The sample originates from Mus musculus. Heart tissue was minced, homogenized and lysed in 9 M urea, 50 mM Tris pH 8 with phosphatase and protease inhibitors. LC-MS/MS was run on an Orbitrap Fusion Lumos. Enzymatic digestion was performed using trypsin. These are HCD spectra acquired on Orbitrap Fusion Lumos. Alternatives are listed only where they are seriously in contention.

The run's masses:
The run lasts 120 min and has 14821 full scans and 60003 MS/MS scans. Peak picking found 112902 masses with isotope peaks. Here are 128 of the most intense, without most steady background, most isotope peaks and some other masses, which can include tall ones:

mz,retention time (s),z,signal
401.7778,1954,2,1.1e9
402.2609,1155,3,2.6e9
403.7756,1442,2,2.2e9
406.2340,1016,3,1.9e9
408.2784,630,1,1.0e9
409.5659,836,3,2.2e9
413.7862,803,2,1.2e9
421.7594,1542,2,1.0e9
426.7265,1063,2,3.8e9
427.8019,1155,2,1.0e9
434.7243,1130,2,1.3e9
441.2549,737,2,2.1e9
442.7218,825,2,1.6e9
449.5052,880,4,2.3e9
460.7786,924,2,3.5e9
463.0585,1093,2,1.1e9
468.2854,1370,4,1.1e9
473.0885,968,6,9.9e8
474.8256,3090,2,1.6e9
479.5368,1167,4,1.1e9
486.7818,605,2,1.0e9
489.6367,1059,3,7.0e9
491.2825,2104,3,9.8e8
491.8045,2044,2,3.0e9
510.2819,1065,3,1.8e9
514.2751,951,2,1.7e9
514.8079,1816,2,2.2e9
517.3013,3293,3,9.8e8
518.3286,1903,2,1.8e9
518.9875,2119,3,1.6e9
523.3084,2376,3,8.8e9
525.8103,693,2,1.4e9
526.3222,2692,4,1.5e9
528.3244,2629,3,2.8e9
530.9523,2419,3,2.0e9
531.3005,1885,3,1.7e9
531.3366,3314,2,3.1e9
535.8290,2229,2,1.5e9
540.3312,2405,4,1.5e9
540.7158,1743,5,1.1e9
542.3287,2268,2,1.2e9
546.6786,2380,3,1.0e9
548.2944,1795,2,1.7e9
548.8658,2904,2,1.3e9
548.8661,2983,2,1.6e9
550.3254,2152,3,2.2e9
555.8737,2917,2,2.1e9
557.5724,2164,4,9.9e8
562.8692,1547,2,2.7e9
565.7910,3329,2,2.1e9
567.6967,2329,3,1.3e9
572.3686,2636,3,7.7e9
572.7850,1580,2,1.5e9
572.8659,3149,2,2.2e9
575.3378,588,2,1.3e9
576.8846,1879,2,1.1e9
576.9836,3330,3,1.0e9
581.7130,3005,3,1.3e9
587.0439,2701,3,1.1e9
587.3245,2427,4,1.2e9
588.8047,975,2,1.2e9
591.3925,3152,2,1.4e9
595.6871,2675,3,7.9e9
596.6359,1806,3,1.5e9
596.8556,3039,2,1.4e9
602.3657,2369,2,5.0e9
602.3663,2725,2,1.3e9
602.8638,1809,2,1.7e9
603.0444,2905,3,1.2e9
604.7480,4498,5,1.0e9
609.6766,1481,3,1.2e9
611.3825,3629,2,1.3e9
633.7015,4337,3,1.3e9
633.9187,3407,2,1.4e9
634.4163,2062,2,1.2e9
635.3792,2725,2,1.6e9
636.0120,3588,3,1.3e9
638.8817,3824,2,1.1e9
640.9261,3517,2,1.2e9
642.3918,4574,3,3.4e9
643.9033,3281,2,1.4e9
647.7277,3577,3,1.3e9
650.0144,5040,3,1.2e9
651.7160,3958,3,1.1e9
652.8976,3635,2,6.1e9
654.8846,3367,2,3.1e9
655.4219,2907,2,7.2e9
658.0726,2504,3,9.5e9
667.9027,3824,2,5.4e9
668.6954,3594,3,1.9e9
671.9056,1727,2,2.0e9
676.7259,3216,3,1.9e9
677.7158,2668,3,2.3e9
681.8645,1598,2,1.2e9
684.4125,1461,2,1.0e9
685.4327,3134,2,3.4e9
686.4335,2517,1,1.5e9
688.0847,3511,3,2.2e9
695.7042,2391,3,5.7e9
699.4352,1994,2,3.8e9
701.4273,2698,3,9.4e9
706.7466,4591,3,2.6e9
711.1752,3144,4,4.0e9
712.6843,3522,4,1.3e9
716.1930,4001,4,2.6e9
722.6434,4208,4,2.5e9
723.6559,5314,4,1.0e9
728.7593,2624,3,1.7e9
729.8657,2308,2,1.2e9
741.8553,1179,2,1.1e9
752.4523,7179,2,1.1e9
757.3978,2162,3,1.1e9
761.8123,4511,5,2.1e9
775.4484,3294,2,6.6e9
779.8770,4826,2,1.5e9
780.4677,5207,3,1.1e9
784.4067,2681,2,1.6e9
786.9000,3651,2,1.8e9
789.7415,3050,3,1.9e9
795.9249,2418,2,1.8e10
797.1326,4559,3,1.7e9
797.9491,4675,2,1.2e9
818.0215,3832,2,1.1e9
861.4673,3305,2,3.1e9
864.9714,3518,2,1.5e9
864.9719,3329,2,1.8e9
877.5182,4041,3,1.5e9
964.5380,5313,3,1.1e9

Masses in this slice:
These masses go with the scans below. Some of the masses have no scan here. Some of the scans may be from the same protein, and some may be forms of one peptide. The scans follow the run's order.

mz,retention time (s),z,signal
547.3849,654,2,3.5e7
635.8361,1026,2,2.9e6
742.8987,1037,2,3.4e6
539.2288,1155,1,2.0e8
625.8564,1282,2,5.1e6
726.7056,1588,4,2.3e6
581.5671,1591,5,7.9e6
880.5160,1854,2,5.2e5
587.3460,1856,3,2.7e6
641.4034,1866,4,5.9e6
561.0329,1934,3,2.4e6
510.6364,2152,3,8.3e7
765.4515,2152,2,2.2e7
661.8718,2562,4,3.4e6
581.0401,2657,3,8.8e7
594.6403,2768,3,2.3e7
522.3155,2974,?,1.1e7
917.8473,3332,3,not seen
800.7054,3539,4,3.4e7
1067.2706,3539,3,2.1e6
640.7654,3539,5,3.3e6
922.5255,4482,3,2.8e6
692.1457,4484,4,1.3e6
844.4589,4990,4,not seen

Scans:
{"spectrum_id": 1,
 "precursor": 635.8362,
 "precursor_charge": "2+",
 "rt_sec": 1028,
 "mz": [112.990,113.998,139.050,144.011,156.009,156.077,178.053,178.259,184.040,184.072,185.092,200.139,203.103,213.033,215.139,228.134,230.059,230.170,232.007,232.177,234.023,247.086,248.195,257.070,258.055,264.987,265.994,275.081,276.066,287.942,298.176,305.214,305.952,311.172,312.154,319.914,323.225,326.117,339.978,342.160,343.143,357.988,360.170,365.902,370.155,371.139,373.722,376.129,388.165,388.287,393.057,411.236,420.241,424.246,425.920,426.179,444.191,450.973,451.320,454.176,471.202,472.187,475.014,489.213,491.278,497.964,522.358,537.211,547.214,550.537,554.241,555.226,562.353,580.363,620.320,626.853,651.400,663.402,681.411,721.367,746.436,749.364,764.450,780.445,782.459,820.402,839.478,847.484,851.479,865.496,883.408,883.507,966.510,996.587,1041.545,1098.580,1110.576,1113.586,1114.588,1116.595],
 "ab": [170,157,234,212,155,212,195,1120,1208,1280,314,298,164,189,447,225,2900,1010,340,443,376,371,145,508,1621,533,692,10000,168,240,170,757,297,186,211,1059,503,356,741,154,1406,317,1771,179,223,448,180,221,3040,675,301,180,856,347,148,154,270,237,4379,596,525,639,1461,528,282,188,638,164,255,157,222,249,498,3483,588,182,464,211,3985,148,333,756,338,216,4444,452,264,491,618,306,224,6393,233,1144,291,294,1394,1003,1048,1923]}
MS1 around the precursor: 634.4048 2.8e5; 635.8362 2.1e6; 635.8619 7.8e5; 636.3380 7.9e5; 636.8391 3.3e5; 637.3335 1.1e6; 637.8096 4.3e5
What each peak is: 451.320 is y1, 580.363 is y2, 681.411 is y3, 782.459 is y4, 883.507 is y5, 996.587 is y6, 275.081 is b2, 388.165 is b3, 489.213 is b4, 562.353 is y2-H2O, 663.402 is y3-H2O, 764.450 is y4-H2O, 865.496 is y5-H2O, 257.070 is b2-H2O, 258.055 is b2-NH3, 370.155 is b3-H2O, 371.139 is b3-NH3, 471.202 is b4-H2O, 472.187 is b4-NH3, 247.086 is a2, 360.170 is a3, 185.092 is int TT-H2O, 200.139 is int NI-CO, 203.103 is int TT, 215.139 is int IT, 228.134 is int NI, 305.214 is cleaved tag
Putative peptide: C(cam)NITTTEK(tmtpro) (0.99)

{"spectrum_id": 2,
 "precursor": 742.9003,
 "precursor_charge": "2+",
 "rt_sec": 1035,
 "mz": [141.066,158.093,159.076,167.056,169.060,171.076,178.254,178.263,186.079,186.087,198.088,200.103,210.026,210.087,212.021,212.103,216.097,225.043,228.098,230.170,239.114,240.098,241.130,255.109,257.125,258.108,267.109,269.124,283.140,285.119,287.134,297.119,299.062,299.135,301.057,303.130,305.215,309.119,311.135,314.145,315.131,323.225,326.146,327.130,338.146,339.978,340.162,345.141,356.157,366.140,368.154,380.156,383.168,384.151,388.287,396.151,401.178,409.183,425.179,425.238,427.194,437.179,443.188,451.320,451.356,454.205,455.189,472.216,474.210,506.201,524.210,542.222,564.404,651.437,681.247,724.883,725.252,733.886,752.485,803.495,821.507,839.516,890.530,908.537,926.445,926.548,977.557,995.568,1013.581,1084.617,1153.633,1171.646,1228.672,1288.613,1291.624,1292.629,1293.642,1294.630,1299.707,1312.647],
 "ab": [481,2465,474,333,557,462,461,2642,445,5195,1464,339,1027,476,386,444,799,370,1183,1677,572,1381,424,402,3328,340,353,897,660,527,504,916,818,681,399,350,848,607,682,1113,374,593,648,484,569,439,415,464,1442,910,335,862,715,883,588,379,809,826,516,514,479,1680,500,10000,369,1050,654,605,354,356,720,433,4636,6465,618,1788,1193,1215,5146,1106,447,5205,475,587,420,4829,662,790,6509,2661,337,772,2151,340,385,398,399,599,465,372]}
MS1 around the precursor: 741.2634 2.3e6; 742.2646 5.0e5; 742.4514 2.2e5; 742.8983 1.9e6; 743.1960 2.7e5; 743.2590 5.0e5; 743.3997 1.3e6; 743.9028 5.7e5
What each peak is: 451.320 is y1, 564.404 is y2, 651.437 is y3, 752.485 is y4, 839.516 is y5, 926.548 is y6, 1013.581 is y7, 1084.617 is y8, 1171.646 is y9, 1228.672 is y10, 1299.707 is y11, 186.087 is b2, 257.125 is b3, 314.145 is b4, 401.178 is b5, 472.216 is b6, 821.507 is y5-H2O, 908.537 is y6-H2O, 995.568 is y7-H2O, 1153.633 is y9-H2O, 169.060 is b2-NH3, 239.114 is b3-H2O, 240.098 is b3-NH3, 297.119 is b4-NH3, 383.168 is b5-H2O, 384.151 is b5-NH3, 454.205 is b6-H2O, 455.189 is b6-NH3, 542.222 is b7-NH3, 158.093 is a2, 733.886 is precursor-H2O²⁺, 141.066 is int SA-H2O, 159.076 is int SA, 198.088 is int AGS-H2O, 200.103 is int AAG, 216.097 is int AGS, 287.134 is int AAGS, 303.130 is int GSAS, 305.215 is cleaved tag
Putative peptide: NAAGSASSSTSLK(tmtpro) (0.99)

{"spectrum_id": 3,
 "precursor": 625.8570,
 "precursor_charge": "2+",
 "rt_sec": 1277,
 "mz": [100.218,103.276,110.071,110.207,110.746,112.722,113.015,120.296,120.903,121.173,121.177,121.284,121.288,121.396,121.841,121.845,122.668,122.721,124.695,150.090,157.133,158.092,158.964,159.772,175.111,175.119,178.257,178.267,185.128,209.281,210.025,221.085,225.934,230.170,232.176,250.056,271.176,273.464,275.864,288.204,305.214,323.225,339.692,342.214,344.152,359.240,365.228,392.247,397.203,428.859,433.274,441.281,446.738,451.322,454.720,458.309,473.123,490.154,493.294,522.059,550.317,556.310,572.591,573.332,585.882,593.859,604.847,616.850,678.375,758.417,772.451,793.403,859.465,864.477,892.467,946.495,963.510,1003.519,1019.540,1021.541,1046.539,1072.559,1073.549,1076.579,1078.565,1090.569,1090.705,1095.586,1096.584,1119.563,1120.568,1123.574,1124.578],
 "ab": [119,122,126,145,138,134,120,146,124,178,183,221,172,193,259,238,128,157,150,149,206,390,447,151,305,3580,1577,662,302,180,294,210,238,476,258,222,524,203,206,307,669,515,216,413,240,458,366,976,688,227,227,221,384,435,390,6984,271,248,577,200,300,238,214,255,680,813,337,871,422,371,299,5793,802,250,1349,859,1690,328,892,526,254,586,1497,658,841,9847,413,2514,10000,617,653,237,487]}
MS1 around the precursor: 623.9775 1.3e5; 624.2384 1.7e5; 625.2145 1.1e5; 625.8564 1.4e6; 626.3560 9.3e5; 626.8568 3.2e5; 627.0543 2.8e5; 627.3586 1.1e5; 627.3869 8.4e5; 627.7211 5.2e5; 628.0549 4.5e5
What each peak is: 175.119 is y1, 288.204 is y2, 359.240 is y3, 458.309 is y4, 573.332 is y5, 758.417 is y7, 859.465 is y8, 392.247 is b1, 493.294 is b2, 550.317 is b3, 678.375 is b4, 793.403 is b5, 892.467 is b6, 963.510 is b7, 158.092 is y1-NH3, 271.176 is y2-NH3, 342.214 is y3-NH3, 441.281 is y4-NH3, 556.310 is y5-NH3, 864.477 is a6, 616.850 is precursor-H2O²⁺, 305.214 is cleaved tag
Putative peptide: (tmtpro)-STGQDVALR (0.99)

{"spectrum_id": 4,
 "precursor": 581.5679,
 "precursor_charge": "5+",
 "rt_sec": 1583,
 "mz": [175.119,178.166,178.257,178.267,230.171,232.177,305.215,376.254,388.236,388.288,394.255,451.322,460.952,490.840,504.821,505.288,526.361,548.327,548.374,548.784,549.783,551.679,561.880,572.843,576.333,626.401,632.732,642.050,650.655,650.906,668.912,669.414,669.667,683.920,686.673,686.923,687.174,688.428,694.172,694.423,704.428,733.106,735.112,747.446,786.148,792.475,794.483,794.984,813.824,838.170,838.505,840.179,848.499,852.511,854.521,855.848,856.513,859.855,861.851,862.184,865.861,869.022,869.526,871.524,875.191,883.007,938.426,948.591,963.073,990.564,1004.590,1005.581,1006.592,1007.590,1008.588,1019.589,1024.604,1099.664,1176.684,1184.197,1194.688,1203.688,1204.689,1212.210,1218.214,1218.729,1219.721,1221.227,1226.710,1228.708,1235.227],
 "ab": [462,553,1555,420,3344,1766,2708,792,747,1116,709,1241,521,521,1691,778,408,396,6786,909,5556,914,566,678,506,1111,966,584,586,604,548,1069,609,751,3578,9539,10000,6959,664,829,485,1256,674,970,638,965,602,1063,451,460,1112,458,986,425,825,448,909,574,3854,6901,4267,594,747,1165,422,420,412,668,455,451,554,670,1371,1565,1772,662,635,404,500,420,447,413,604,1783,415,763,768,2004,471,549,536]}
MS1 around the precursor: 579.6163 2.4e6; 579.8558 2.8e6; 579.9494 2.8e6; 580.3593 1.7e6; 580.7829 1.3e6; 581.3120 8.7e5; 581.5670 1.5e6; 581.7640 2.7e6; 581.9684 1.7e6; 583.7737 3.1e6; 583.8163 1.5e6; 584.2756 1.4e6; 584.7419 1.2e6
What each peak is: 451.322 is y1, 548.374 is y2, 490.840 is y3²⁺, 526.361 is y4²⁺, 561.880 is y5²⁺, 626.401 is y6²⁺, 683.920 is y7²⁺, 948.591 is y9²⁺, 632.732 is y9³⁺, 376.254 is b1, 576.333 is b3, 504.821 is b4²⁺, 551.679 is b7³⁺, 642.050 is b10³⁺, 786.148 is b11³⁺, 1218.729 is b12-NH3²⁺, 305.215 is cleaved tag
Putative peptide: (tmtpro)-AEAK(tmtpro)PK(tmtpro)DEAAK(tmtpro)PK(tmtpro) (0.99)

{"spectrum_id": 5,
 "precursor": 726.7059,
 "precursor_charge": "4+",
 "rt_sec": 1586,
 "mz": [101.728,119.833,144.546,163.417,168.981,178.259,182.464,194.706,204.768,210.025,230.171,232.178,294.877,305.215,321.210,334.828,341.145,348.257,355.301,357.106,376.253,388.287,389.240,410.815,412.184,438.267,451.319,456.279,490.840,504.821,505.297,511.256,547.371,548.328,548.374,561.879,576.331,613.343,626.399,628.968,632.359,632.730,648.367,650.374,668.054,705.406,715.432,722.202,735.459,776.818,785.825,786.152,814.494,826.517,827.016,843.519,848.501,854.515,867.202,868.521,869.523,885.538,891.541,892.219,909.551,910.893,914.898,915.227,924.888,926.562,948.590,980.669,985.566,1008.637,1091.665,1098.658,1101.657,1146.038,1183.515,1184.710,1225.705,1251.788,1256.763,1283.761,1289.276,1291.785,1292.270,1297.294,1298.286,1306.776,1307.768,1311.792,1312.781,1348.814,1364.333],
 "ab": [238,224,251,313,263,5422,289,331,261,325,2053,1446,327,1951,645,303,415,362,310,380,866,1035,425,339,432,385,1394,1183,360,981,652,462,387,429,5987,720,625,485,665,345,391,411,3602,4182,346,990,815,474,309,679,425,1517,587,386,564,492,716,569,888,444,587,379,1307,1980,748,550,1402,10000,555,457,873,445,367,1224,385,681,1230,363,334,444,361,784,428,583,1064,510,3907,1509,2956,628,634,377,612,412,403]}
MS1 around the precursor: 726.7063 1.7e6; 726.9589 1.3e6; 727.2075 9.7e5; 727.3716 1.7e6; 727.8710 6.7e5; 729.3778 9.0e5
Same neutral mass as scan 4, in a different charge state and at about the same time. Recurring here: that scan's b11³⁺, y1, y2, y3²⁺, y5²⁺, y6²⁺, y9²⁺ and y9³⁺.
What each peak is: 451.319 is y1, 548.374 is y2, 980.669 is y3, 490.840 is y3²⁺, 561.879 is y5²⁺, 1251.788 is y6, 626.399 is y6²⁺, 456.279 is y7³⁺, 948.590 is y9²⁺, 632.730 is y9³⁺, 843.519 is y12³⁺, 376.253 is b1, 505.297 is b2, 576.331 is b3, 1008.637 is b4, 504.821 is b4²⁺, 827.016 is b7²⁺, 891.541 is b8²⁺, 786.152 is b11³⁺, 1348.814 is y7-H2O, 348.257 is a1, 548.328 is a3, 722.202 is precursor-H2O⁴⁺, 305.215 is cleaved tag
Putative peptide: (tmtpro)-AEAK(tmtpro)PK(tmtpro)DEAAK(tmtpro)PK(tmtpro) (0.99)

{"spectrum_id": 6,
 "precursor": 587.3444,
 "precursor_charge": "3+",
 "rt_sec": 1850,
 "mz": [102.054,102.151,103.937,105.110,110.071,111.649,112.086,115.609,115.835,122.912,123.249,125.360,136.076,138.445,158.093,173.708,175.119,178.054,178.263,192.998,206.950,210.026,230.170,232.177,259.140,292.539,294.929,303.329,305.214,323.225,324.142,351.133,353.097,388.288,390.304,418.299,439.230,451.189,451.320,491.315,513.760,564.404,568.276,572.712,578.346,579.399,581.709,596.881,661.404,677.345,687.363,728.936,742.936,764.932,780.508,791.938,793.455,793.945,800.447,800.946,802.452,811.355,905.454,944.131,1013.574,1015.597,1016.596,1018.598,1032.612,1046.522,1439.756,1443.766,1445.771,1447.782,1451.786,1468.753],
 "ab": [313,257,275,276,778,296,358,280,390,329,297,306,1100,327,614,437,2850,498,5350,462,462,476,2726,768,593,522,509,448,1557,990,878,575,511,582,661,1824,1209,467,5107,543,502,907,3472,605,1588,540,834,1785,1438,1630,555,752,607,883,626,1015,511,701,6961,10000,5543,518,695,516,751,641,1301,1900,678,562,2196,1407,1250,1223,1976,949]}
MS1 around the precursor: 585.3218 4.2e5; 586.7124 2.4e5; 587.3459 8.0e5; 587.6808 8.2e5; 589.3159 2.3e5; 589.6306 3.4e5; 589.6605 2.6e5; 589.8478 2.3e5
What each peak is: 175.119 is y1, 439.230 is y3, 568.276 is y4, 811.355 is y6, 418.299 is b1, 596.881 is b5²⁺, 661.404 is b6²⁺, 742.936 is b7²⁺, 793.455 is b8²⁺, 158.093 is y1-NH3, 259.140 is y2-NH3, 390.304 is a1, 102.054 is imm E, 112.086 is imm R-NH3, 136.076 is imm Y, 305.214 is cleaved tag
Putative peptide: (tmtpro)-IVK(tmtpro)QDEYTR (0.98)

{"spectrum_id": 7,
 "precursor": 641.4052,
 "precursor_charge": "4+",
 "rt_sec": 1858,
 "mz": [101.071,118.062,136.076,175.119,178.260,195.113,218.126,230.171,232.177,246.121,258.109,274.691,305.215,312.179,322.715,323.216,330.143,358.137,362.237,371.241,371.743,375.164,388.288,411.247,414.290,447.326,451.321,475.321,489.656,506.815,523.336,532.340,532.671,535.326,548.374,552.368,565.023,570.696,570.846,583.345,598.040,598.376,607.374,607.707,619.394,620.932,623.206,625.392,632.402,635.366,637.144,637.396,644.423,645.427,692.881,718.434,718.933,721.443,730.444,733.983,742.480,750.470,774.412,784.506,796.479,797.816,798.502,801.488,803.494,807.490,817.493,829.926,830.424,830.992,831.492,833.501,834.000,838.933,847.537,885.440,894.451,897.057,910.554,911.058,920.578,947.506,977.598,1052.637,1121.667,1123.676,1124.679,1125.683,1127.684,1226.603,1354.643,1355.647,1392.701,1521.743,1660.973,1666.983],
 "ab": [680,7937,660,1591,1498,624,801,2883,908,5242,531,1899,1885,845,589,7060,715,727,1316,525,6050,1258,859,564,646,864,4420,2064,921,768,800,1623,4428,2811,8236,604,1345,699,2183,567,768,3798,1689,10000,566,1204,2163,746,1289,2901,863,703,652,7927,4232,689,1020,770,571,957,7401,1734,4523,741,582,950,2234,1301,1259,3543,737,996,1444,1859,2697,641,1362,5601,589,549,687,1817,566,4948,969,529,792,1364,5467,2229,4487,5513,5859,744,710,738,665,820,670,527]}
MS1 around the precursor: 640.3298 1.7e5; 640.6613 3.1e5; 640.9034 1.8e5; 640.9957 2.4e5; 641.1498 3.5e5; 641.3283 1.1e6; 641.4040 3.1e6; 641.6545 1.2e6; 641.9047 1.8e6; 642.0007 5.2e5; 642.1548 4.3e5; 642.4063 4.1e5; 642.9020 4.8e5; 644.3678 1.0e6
What each peak is: 451.321 is y1, 548.374 is y2, 274.691 is y2²⁺, 645.427 is y3, 323.216 is y3²⁺, 742.480 is y4, 371.743 is y4²⁺, 620.932 is b3²⁺, 414.290 is b3³⁺, 733.983 is b5²⁺, 489.656 is b5³⁺, 798.502 is b6²⁺, 532.671 is b6³⁺, 565.023 is b7³⁺, 911.058 is b8²⁺, 607.707 is b8³⁺, 637.144 is precursor-NH3⁴⁺, 101.071 is imm Q, 305.215 is cleaved tag, 637.396 is precursor-NH3⁴⁺ 13C
Putative peptide: (tmtpro)-AK(tmtpro)K(tmtpro)PEEPQPPPK(tmtpro) (0.90)

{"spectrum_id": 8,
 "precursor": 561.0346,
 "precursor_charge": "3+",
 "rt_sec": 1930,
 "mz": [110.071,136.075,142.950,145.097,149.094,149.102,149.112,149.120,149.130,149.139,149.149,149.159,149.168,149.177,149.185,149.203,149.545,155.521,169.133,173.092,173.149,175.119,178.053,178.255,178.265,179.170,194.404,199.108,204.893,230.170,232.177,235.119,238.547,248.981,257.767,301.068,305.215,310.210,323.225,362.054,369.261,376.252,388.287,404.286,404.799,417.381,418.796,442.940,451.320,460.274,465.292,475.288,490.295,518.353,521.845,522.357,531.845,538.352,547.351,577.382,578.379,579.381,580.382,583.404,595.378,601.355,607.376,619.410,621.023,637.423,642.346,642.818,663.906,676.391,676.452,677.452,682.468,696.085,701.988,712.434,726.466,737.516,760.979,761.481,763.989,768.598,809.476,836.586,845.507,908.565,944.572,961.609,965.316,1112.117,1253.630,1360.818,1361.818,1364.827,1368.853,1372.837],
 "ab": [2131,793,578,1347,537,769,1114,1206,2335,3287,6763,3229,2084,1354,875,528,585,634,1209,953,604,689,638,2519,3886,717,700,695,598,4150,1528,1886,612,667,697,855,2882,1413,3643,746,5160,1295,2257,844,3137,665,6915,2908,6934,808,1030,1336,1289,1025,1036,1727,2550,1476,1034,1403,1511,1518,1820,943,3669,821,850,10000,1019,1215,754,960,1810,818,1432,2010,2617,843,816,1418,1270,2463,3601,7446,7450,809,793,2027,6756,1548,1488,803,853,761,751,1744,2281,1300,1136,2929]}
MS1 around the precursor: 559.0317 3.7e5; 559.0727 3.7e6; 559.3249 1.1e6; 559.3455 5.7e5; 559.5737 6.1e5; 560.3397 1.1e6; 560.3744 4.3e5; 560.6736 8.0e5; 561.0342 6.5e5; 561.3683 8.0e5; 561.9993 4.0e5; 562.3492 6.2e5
What each peak is: 451.320 is y1, 522.357 is y2, 619.410 is y3, 310.210 is y3²⁺, 845.507 is y5, 944.572 is y6, 737.516 is b1, 369.261 is b1²⁺, 836.586 is b2, 418.796 is b2²⁺, 531.845 is b4²⁺, 607.376 is b6-NH3²⁺, 305.215 is cleaved tag
Putative peptide: (tmtpro)-K(tmtpro)VPEPAK(tmtpro) (0.50)

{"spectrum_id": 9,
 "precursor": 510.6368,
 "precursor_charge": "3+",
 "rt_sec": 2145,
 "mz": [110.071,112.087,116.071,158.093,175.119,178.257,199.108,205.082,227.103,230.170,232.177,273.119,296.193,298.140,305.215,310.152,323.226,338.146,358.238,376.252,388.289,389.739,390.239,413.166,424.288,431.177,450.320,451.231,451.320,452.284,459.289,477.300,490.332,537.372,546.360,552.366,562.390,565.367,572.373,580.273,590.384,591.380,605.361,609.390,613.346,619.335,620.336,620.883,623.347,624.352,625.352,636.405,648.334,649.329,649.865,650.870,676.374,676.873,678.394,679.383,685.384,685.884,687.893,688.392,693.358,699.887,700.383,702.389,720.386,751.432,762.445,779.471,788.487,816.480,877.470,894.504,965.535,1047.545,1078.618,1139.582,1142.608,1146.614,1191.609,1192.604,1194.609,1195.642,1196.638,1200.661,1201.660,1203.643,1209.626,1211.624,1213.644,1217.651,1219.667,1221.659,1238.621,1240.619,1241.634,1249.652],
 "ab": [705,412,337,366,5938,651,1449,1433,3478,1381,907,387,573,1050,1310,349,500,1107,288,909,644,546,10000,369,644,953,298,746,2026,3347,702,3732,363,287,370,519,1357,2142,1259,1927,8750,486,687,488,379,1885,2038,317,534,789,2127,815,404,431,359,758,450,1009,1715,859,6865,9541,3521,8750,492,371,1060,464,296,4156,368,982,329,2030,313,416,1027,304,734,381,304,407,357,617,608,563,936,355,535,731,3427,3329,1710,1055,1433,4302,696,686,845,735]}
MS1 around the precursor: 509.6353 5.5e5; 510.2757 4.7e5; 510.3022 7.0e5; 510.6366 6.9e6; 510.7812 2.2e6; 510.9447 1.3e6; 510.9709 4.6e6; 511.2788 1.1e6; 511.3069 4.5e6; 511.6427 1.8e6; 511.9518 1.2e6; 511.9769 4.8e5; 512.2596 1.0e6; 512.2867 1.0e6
What each peak is: 175.119 is y1, 779.471 is y4, 390.239 is y4²⁺, 894.504 is y5, 965.535 is y6, 1078.618 is y7, 452.284 is b1, 565.367 is b2, 636.405 is b3, 751.432 is b4, 620.883 is b6²⁺, 678.394 is b7²⁺, 158.093 is y1-NH3, 273.119 is y2-NH3, 762.445 is y4-NH3, 877.470 is y5-NH3, 424.288 is a1, 537.372 is a2, 605.361 is int DGK(tmtpro), 720.386 is int DGK(tmtpro)D, 112.087 is imm R-NH3, 305.215 is cleaved tag
Putative peptide: (tmtpro)-FIADGK(tmtpro)DR (0.99)

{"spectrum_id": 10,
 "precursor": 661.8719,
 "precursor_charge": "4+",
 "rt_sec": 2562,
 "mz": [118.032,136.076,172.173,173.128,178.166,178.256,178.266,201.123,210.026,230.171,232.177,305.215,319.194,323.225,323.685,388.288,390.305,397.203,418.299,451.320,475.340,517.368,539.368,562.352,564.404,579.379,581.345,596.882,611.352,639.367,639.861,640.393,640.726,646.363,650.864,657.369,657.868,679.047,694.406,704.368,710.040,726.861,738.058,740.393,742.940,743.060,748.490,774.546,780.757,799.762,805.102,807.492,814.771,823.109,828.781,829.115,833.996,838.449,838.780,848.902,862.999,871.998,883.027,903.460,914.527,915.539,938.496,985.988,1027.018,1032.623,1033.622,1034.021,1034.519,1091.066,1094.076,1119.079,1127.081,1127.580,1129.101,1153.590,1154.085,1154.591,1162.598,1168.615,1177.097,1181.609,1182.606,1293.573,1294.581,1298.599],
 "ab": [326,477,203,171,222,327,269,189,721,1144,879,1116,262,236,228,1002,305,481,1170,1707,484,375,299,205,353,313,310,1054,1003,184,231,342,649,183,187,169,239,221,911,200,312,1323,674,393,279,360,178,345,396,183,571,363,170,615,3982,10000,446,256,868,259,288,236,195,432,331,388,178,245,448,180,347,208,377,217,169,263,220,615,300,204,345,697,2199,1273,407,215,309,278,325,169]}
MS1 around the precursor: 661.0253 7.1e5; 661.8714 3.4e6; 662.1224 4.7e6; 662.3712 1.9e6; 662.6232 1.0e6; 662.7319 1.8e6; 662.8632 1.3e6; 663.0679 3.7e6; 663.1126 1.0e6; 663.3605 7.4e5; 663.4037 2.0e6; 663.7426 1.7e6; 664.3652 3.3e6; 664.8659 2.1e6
Relative to scan 6, this peptide measures about 884.45 Da heavier. Shared peaks include scan 6's b1, b5²⁺ and b7²⁺.
What each peak is: 451.320 is y1, 611.352 is y2, 740.393 is y3, 903.460 is y4, 726.861 is y8²⁺, 710.040 is y11³⁺, 743.060 is y12³⁺, 418.299 is b1, 517.368 is b2, 475.340 is b3²⁺, 539.368 is b4²⁺, 596.882 is b5²⁺, 742.940 is b7²⁺, 581.345 is b9³⁺, 862.999 is b9-NH3²⁺, 390.305 is a1, 657.369 is precursor-H2O⁴⁺, 136.076 is imm Y, 305.215 is cleaved tag
Putative peptide: (tmtpro)-IVK(tmtpro)QDEYTRYEC(cam)K(tmtpro) (0.99)

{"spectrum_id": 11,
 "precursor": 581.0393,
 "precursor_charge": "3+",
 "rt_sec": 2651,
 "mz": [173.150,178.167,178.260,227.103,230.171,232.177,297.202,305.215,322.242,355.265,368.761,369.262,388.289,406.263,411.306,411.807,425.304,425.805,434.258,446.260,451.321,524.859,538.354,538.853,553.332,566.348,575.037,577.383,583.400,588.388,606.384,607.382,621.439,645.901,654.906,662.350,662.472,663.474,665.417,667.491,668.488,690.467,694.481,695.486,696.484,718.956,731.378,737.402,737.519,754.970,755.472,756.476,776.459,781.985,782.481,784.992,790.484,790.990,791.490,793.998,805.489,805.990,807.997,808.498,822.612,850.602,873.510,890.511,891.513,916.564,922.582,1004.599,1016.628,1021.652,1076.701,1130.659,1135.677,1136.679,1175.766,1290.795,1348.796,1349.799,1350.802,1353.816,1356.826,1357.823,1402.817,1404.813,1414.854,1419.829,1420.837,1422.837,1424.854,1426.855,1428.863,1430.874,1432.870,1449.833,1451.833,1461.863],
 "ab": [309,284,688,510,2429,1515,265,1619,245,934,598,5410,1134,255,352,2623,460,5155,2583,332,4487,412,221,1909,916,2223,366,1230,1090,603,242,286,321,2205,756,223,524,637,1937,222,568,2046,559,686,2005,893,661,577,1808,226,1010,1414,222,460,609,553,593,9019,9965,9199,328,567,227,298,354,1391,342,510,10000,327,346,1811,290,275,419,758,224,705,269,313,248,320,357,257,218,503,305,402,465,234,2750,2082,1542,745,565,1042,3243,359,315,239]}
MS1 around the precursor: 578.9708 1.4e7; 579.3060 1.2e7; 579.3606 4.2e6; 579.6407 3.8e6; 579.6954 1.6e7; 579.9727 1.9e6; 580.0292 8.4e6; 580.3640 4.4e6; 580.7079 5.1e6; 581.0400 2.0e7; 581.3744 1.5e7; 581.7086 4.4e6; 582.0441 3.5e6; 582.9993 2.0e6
What each peak is: 451.321 is y1, 566.348 is y2, 665.417 is y3, 891.513 is y5, 446.260 is y5²⁺, 1004.599 is y6, 737.519 is b1, 369.262 is b1²⁺, 850.602 is b2, 425.805 is b2²⁺, 1076.701 is b4, 538.853 is b4²⁺, 1175.766 is b5, 588.388 is b5²⁺, 1290.795 is b6, 645.901 is b6²⁺, 873.510 is y5-H2O, 822.612 is a2, 575.037 is precursor-H2O³⁺, 305.215 is cleaved tag
Putative peptide: (tmtpro)-K(tmtpro)IPEVDK(tmtpro) (0.99)

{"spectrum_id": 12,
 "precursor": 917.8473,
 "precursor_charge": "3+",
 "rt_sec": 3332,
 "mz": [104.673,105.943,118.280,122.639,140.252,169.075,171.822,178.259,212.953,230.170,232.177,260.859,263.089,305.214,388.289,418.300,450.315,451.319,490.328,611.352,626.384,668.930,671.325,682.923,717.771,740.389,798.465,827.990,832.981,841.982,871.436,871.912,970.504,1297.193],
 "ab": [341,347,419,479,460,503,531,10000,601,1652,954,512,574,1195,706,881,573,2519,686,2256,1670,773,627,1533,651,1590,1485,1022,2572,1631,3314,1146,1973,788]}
What each peak is: 451.319 is y1, 611.352 is y2, 740.389 is y3, 871.436 is y4, 970.504 is y5, 418.300 is b1, 490.328 is b3²⁺, 626.384 is b6²⁺, 682.923 is b7²⁺, 798.465 is b10²⁺, 841.982 is b11²⁺, 832.981 is b11-H2O²⁺, 305.214 is cleaved tag
Putative peptide: (tmtpro)-LK(tmtpro)ETNGLSGSSVVMEC(cam)K(tmtpro) (0.99)

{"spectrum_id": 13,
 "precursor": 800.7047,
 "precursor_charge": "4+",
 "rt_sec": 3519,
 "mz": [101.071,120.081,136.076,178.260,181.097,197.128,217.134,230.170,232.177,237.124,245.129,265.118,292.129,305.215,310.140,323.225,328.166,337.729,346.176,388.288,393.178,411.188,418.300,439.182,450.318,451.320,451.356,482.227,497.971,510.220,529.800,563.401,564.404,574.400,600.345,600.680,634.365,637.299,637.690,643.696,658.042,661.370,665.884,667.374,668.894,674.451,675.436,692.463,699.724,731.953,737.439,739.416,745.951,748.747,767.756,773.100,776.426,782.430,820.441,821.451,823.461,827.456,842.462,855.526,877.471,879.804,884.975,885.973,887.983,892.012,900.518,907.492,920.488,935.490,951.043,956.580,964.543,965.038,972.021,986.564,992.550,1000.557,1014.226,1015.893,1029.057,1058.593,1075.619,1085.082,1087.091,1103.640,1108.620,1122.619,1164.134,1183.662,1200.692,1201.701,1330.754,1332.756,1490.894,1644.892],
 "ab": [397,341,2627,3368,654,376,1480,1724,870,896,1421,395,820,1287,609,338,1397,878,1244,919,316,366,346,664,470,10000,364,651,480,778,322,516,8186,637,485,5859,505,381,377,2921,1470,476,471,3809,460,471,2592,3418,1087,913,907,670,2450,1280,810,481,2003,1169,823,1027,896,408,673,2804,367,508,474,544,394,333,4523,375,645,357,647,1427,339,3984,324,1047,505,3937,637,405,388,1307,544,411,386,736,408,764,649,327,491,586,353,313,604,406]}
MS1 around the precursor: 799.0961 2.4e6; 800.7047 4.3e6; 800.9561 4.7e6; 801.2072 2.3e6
What each peak is: 451.320 is y1, 564.404 is y2, 692.463 is y3, 855.526 is y4, 956.580 is y5, 1103.640 is y6, 1200.692 is y7, 418.300 is b1, 574.400 is b2, 1058.593 is b8, 529.800 is b8²⁺, 1490.894 is b9, 745.951 is b9²⁺, 900.518 is b12²⁺, 600.680 is b12³⁺, 965.038 is b13²⁺, 643.696 is b13³⁺, 1000.557 is b14²⁺, 667.374 is b14³⁺, 699.724 is b15³⁺, 1122.619 is b16²⁺, 748.747 is b16³⁺, 782.430 is b17³⁺, 674.451 is y3-H2O, 675.436 is y3-NH3, 1183.662 is y7-NH3, 737.439 is b9-NH3²⁺, 892.012 is b12-NH3²⁺, 1164.134 is b17-H2O²⁺, 217.134 is int PF-CO, 237.124 is int TY-CO, 245.129 is int PF, 265.118 is int TY, 292.129 is int YQ, 310.140 is int PPD, 328.166 is int PFT-H2O, 346.176 is int PFT, 393.178 is int TYQ, 439.182 is int PPDE, 510.220 is int PPDEA, 637.299 is int PFTYQ, 101.071 is imm Q, 120.081 is imm F, 136.076 is imm Y, 305.215 is cleaved tag, 1201.701 is y7 13C
Putative peptide: (tmtpro)-LRPGSGGEK(tmtpro)PPDEAPFTYQLK(tmtpro) (0.99)

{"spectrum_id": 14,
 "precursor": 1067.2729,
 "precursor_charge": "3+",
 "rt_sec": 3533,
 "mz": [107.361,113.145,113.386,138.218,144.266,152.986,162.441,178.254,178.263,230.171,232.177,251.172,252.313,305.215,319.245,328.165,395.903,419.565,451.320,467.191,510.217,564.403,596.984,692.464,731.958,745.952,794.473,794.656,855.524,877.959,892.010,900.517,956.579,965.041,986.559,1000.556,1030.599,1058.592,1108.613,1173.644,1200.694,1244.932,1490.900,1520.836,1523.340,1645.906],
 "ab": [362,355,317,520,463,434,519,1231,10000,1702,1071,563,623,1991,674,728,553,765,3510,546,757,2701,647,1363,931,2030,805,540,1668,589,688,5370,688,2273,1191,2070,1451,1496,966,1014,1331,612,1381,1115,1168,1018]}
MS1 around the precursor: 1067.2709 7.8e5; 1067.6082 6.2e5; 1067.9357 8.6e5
Same neutral mass as scan 13, at another charge and at about the same time. The peaks in common include scan 13's b13²⁺, b14²⁺, y1, y2, y3, y4, y5 and y7.
What each peak is: 451.320 is y1, 564.403 is y2, 692.464 is y3, 855.524 is y4, 956.579 is y5, 1200.694 is y7, 1058.592 is b8, 1490.900 is b9, 745.952 is b9²⁺, 794.473 is b10²⁺, 900.517 is b12²⁺, 965.041 is b13²⁺, 1000.556 is b14²⁺, 892.010 is b12-NH3²⁺, 1030.599 is a8, 510.217 is int PPDEA, 305.215 is cleaved tag
Putative peptide: (tmtpro)-LRPGSGGEK(tmtpro)PPDEAPFTYQLK(tmtpro) (0.99)

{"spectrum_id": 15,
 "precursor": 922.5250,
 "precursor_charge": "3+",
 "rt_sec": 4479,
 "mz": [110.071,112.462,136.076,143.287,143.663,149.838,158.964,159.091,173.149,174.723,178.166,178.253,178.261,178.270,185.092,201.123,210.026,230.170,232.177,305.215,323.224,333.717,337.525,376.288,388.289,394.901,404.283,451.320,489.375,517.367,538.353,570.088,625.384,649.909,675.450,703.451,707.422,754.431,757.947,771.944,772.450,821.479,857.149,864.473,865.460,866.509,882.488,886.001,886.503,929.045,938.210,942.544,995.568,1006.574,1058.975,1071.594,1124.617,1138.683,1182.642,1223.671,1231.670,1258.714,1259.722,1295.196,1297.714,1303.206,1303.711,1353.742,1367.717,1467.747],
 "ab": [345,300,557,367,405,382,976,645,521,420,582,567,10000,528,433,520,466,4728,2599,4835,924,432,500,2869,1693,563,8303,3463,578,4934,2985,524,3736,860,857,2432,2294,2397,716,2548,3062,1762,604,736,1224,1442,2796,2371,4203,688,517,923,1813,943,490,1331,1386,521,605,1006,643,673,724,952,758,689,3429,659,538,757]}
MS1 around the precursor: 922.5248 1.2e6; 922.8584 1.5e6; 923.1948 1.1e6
What each peak is: 451.320 is y1, 538.353 is y2, 625.384 is y3, 754.431 is y4, 882.488 is y5, 995.568 is y6, 1124.617 is y7, 1223.671 is y8, 1467.747 is y10, 404.283 is b1, 517.367 is b2, 703.451 is b3, 866.509 is b4, 649.909 is b5²⁺, 707.422 is b6²⁺, 771.944 is b7²⁺, 821.479 is b8²⁺, 886.001 is b9²⁺, 942.544 is b10²⁺, 1006.574 is b11²⁺, 864.473 is y5-H2O, 865.460 is y5-NH3, 376.288 is a1, 489.375 is a2, 675.450 is a3, 136.076 is imm Y, 159.091 is imm W, 305.215 is cleaved tag, 772.450 is b7²⁺ 13C, 886.503 is b9²⁺ 13C
Putative peptide: (tmtpro)-VLWYK(tmtpro)DEVEIQESSK(tmtpro) (0.99)

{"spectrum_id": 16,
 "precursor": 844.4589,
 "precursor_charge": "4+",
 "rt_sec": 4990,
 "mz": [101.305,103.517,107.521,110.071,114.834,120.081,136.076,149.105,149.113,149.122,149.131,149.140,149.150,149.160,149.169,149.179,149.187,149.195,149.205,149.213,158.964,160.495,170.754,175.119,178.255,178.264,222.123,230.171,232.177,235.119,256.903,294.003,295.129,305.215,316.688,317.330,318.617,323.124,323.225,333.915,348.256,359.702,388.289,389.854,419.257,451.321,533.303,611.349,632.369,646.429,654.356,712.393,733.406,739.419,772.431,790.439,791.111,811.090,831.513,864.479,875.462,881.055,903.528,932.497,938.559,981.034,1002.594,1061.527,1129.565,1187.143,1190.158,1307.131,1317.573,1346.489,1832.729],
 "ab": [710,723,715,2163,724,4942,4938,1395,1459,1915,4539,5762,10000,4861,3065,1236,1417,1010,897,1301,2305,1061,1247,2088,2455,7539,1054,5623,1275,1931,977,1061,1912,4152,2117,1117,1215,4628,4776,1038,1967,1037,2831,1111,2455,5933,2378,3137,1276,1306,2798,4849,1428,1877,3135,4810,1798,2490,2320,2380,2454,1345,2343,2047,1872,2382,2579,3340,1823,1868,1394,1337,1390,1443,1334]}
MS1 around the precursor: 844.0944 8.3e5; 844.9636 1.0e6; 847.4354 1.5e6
What each peak is: 451.321 is y1, 611.349 is y2, 712.393 is y3, 875.462 is y4, 1061.527 is y6, 1187.143 is y15²⁺, 419.257 is b1, 533.303 is b2, 632.369 is b3, 790.439 is b5, 903.528 is b6, 1002.594 is b7, 831.513 is b10²⁺, 881.055 is b11²⁺, 938.559 is b12²⁺, 791.111 is b17³⁺, 772.431 is b5-H2O, 110.071 is imm H, 136.076 is imm Y, 305.215 is cleaved tag
Putative peptide: (tmtpro)-NNVASLVINK(tmtpro)VDHSDVGEYTC(cam)K(tmtpro) (0.99)

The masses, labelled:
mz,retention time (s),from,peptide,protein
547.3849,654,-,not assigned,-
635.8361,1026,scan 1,C(cam)NITTTEK(tmtpro),Ttn
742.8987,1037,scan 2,NAAGSASSSTSLK(tmtpro),Ttn
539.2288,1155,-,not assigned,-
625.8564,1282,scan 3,(tmtpro)-STGQDVALR,Ttn
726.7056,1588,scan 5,(tmtpro)-AEAK(tmtpro)PK(tmtpro)DEAAK(tmtpro)PK(tmtpro),Ttn
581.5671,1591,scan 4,(tmtpro)-AEAK(tmtpro)PK(tmtpro)DEAAK(tmtpro)PK(tmtpro),Ttn
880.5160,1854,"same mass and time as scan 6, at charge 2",(tmtpro)-IVK(tmtpro)QDEYTR,Ttn
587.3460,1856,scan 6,(tmtpro)-IVK(tmtpro)QDEYTR,Ttn
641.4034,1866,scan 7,(tmtpro)-AK(tmtpro)K(tmtpro)PEEPQPPPK(tmtpro),Ttn
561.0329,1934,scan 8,(tmtpro)-K(tmtpro)VPEPAK(tmtpro) (uncertain),"Ttn, if the peptide is right"
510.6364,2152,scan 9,(tmtpro)-FIADGK(tmtpro)DR,Ttn
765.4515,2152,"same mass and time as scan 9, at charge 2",(tmtpro)-FIADGK(tmtpro)DR,Ttn
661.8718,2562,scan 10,(tmtpro)-IVK(tmtpro)QDEYTRYEC(cam)K(tmtpro),Ttn
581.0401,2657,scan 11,(tmtpro)-K(tmtpro)IPEVDK(tmtpro),Ttn
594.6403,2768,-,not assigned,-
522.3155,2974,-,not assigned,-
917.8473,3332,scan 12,(tmtpro)-LK(tmtpro)ETNGLSGSSVVMEC(cam)K(tmtpro),Ttn
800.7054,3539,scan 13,(tmtpro)-LRPGSGGEK(tmtpro)PPDEAPFTYQLK(tmtpro),Ttn
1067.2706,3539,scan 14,(tmtpro)-LRPGSGGEK(tmtpro)PPDEAPFTYQLK(tmtpro),Ttn
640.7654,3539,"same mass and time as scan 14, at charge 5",(tmtpro)-LRPGSGGEK(tmtpro)PPDEAPFTYQLK(tmtpro),Ttn
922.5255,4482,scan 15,(tmtpro)-VLWYK(tmtpro)DEVEIQESSK(tmtpro),Ttn
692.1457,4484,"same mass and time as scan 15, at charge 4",(tmtpro)-VLWYK(tmtpro)DEVEIQESSK(tmtpro),Ttn
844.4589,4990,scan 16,(tmtpro)-NNVASLVINK(tmtpro)VDHSDVGEYTC(cam)K(tmtpro),Ttn

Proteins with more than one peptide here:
- Scans 1, 2, 3, 4, 5, 6, 7, 9, 10, 11, 12, 13, 14, 15 and 16: 13 peptides of Titin (Ttn, A2ASS6). These scans cover residues 3915-3921, 3977-3985, 7960-7981, 8204-8216, 8225-8239, 8270-8282, 8576-8592, 8802-8809, 12763-12774, 12847-12859, 12880-12900 and 12955-12962 of its 35213 residues. Scan 8 may belong here too.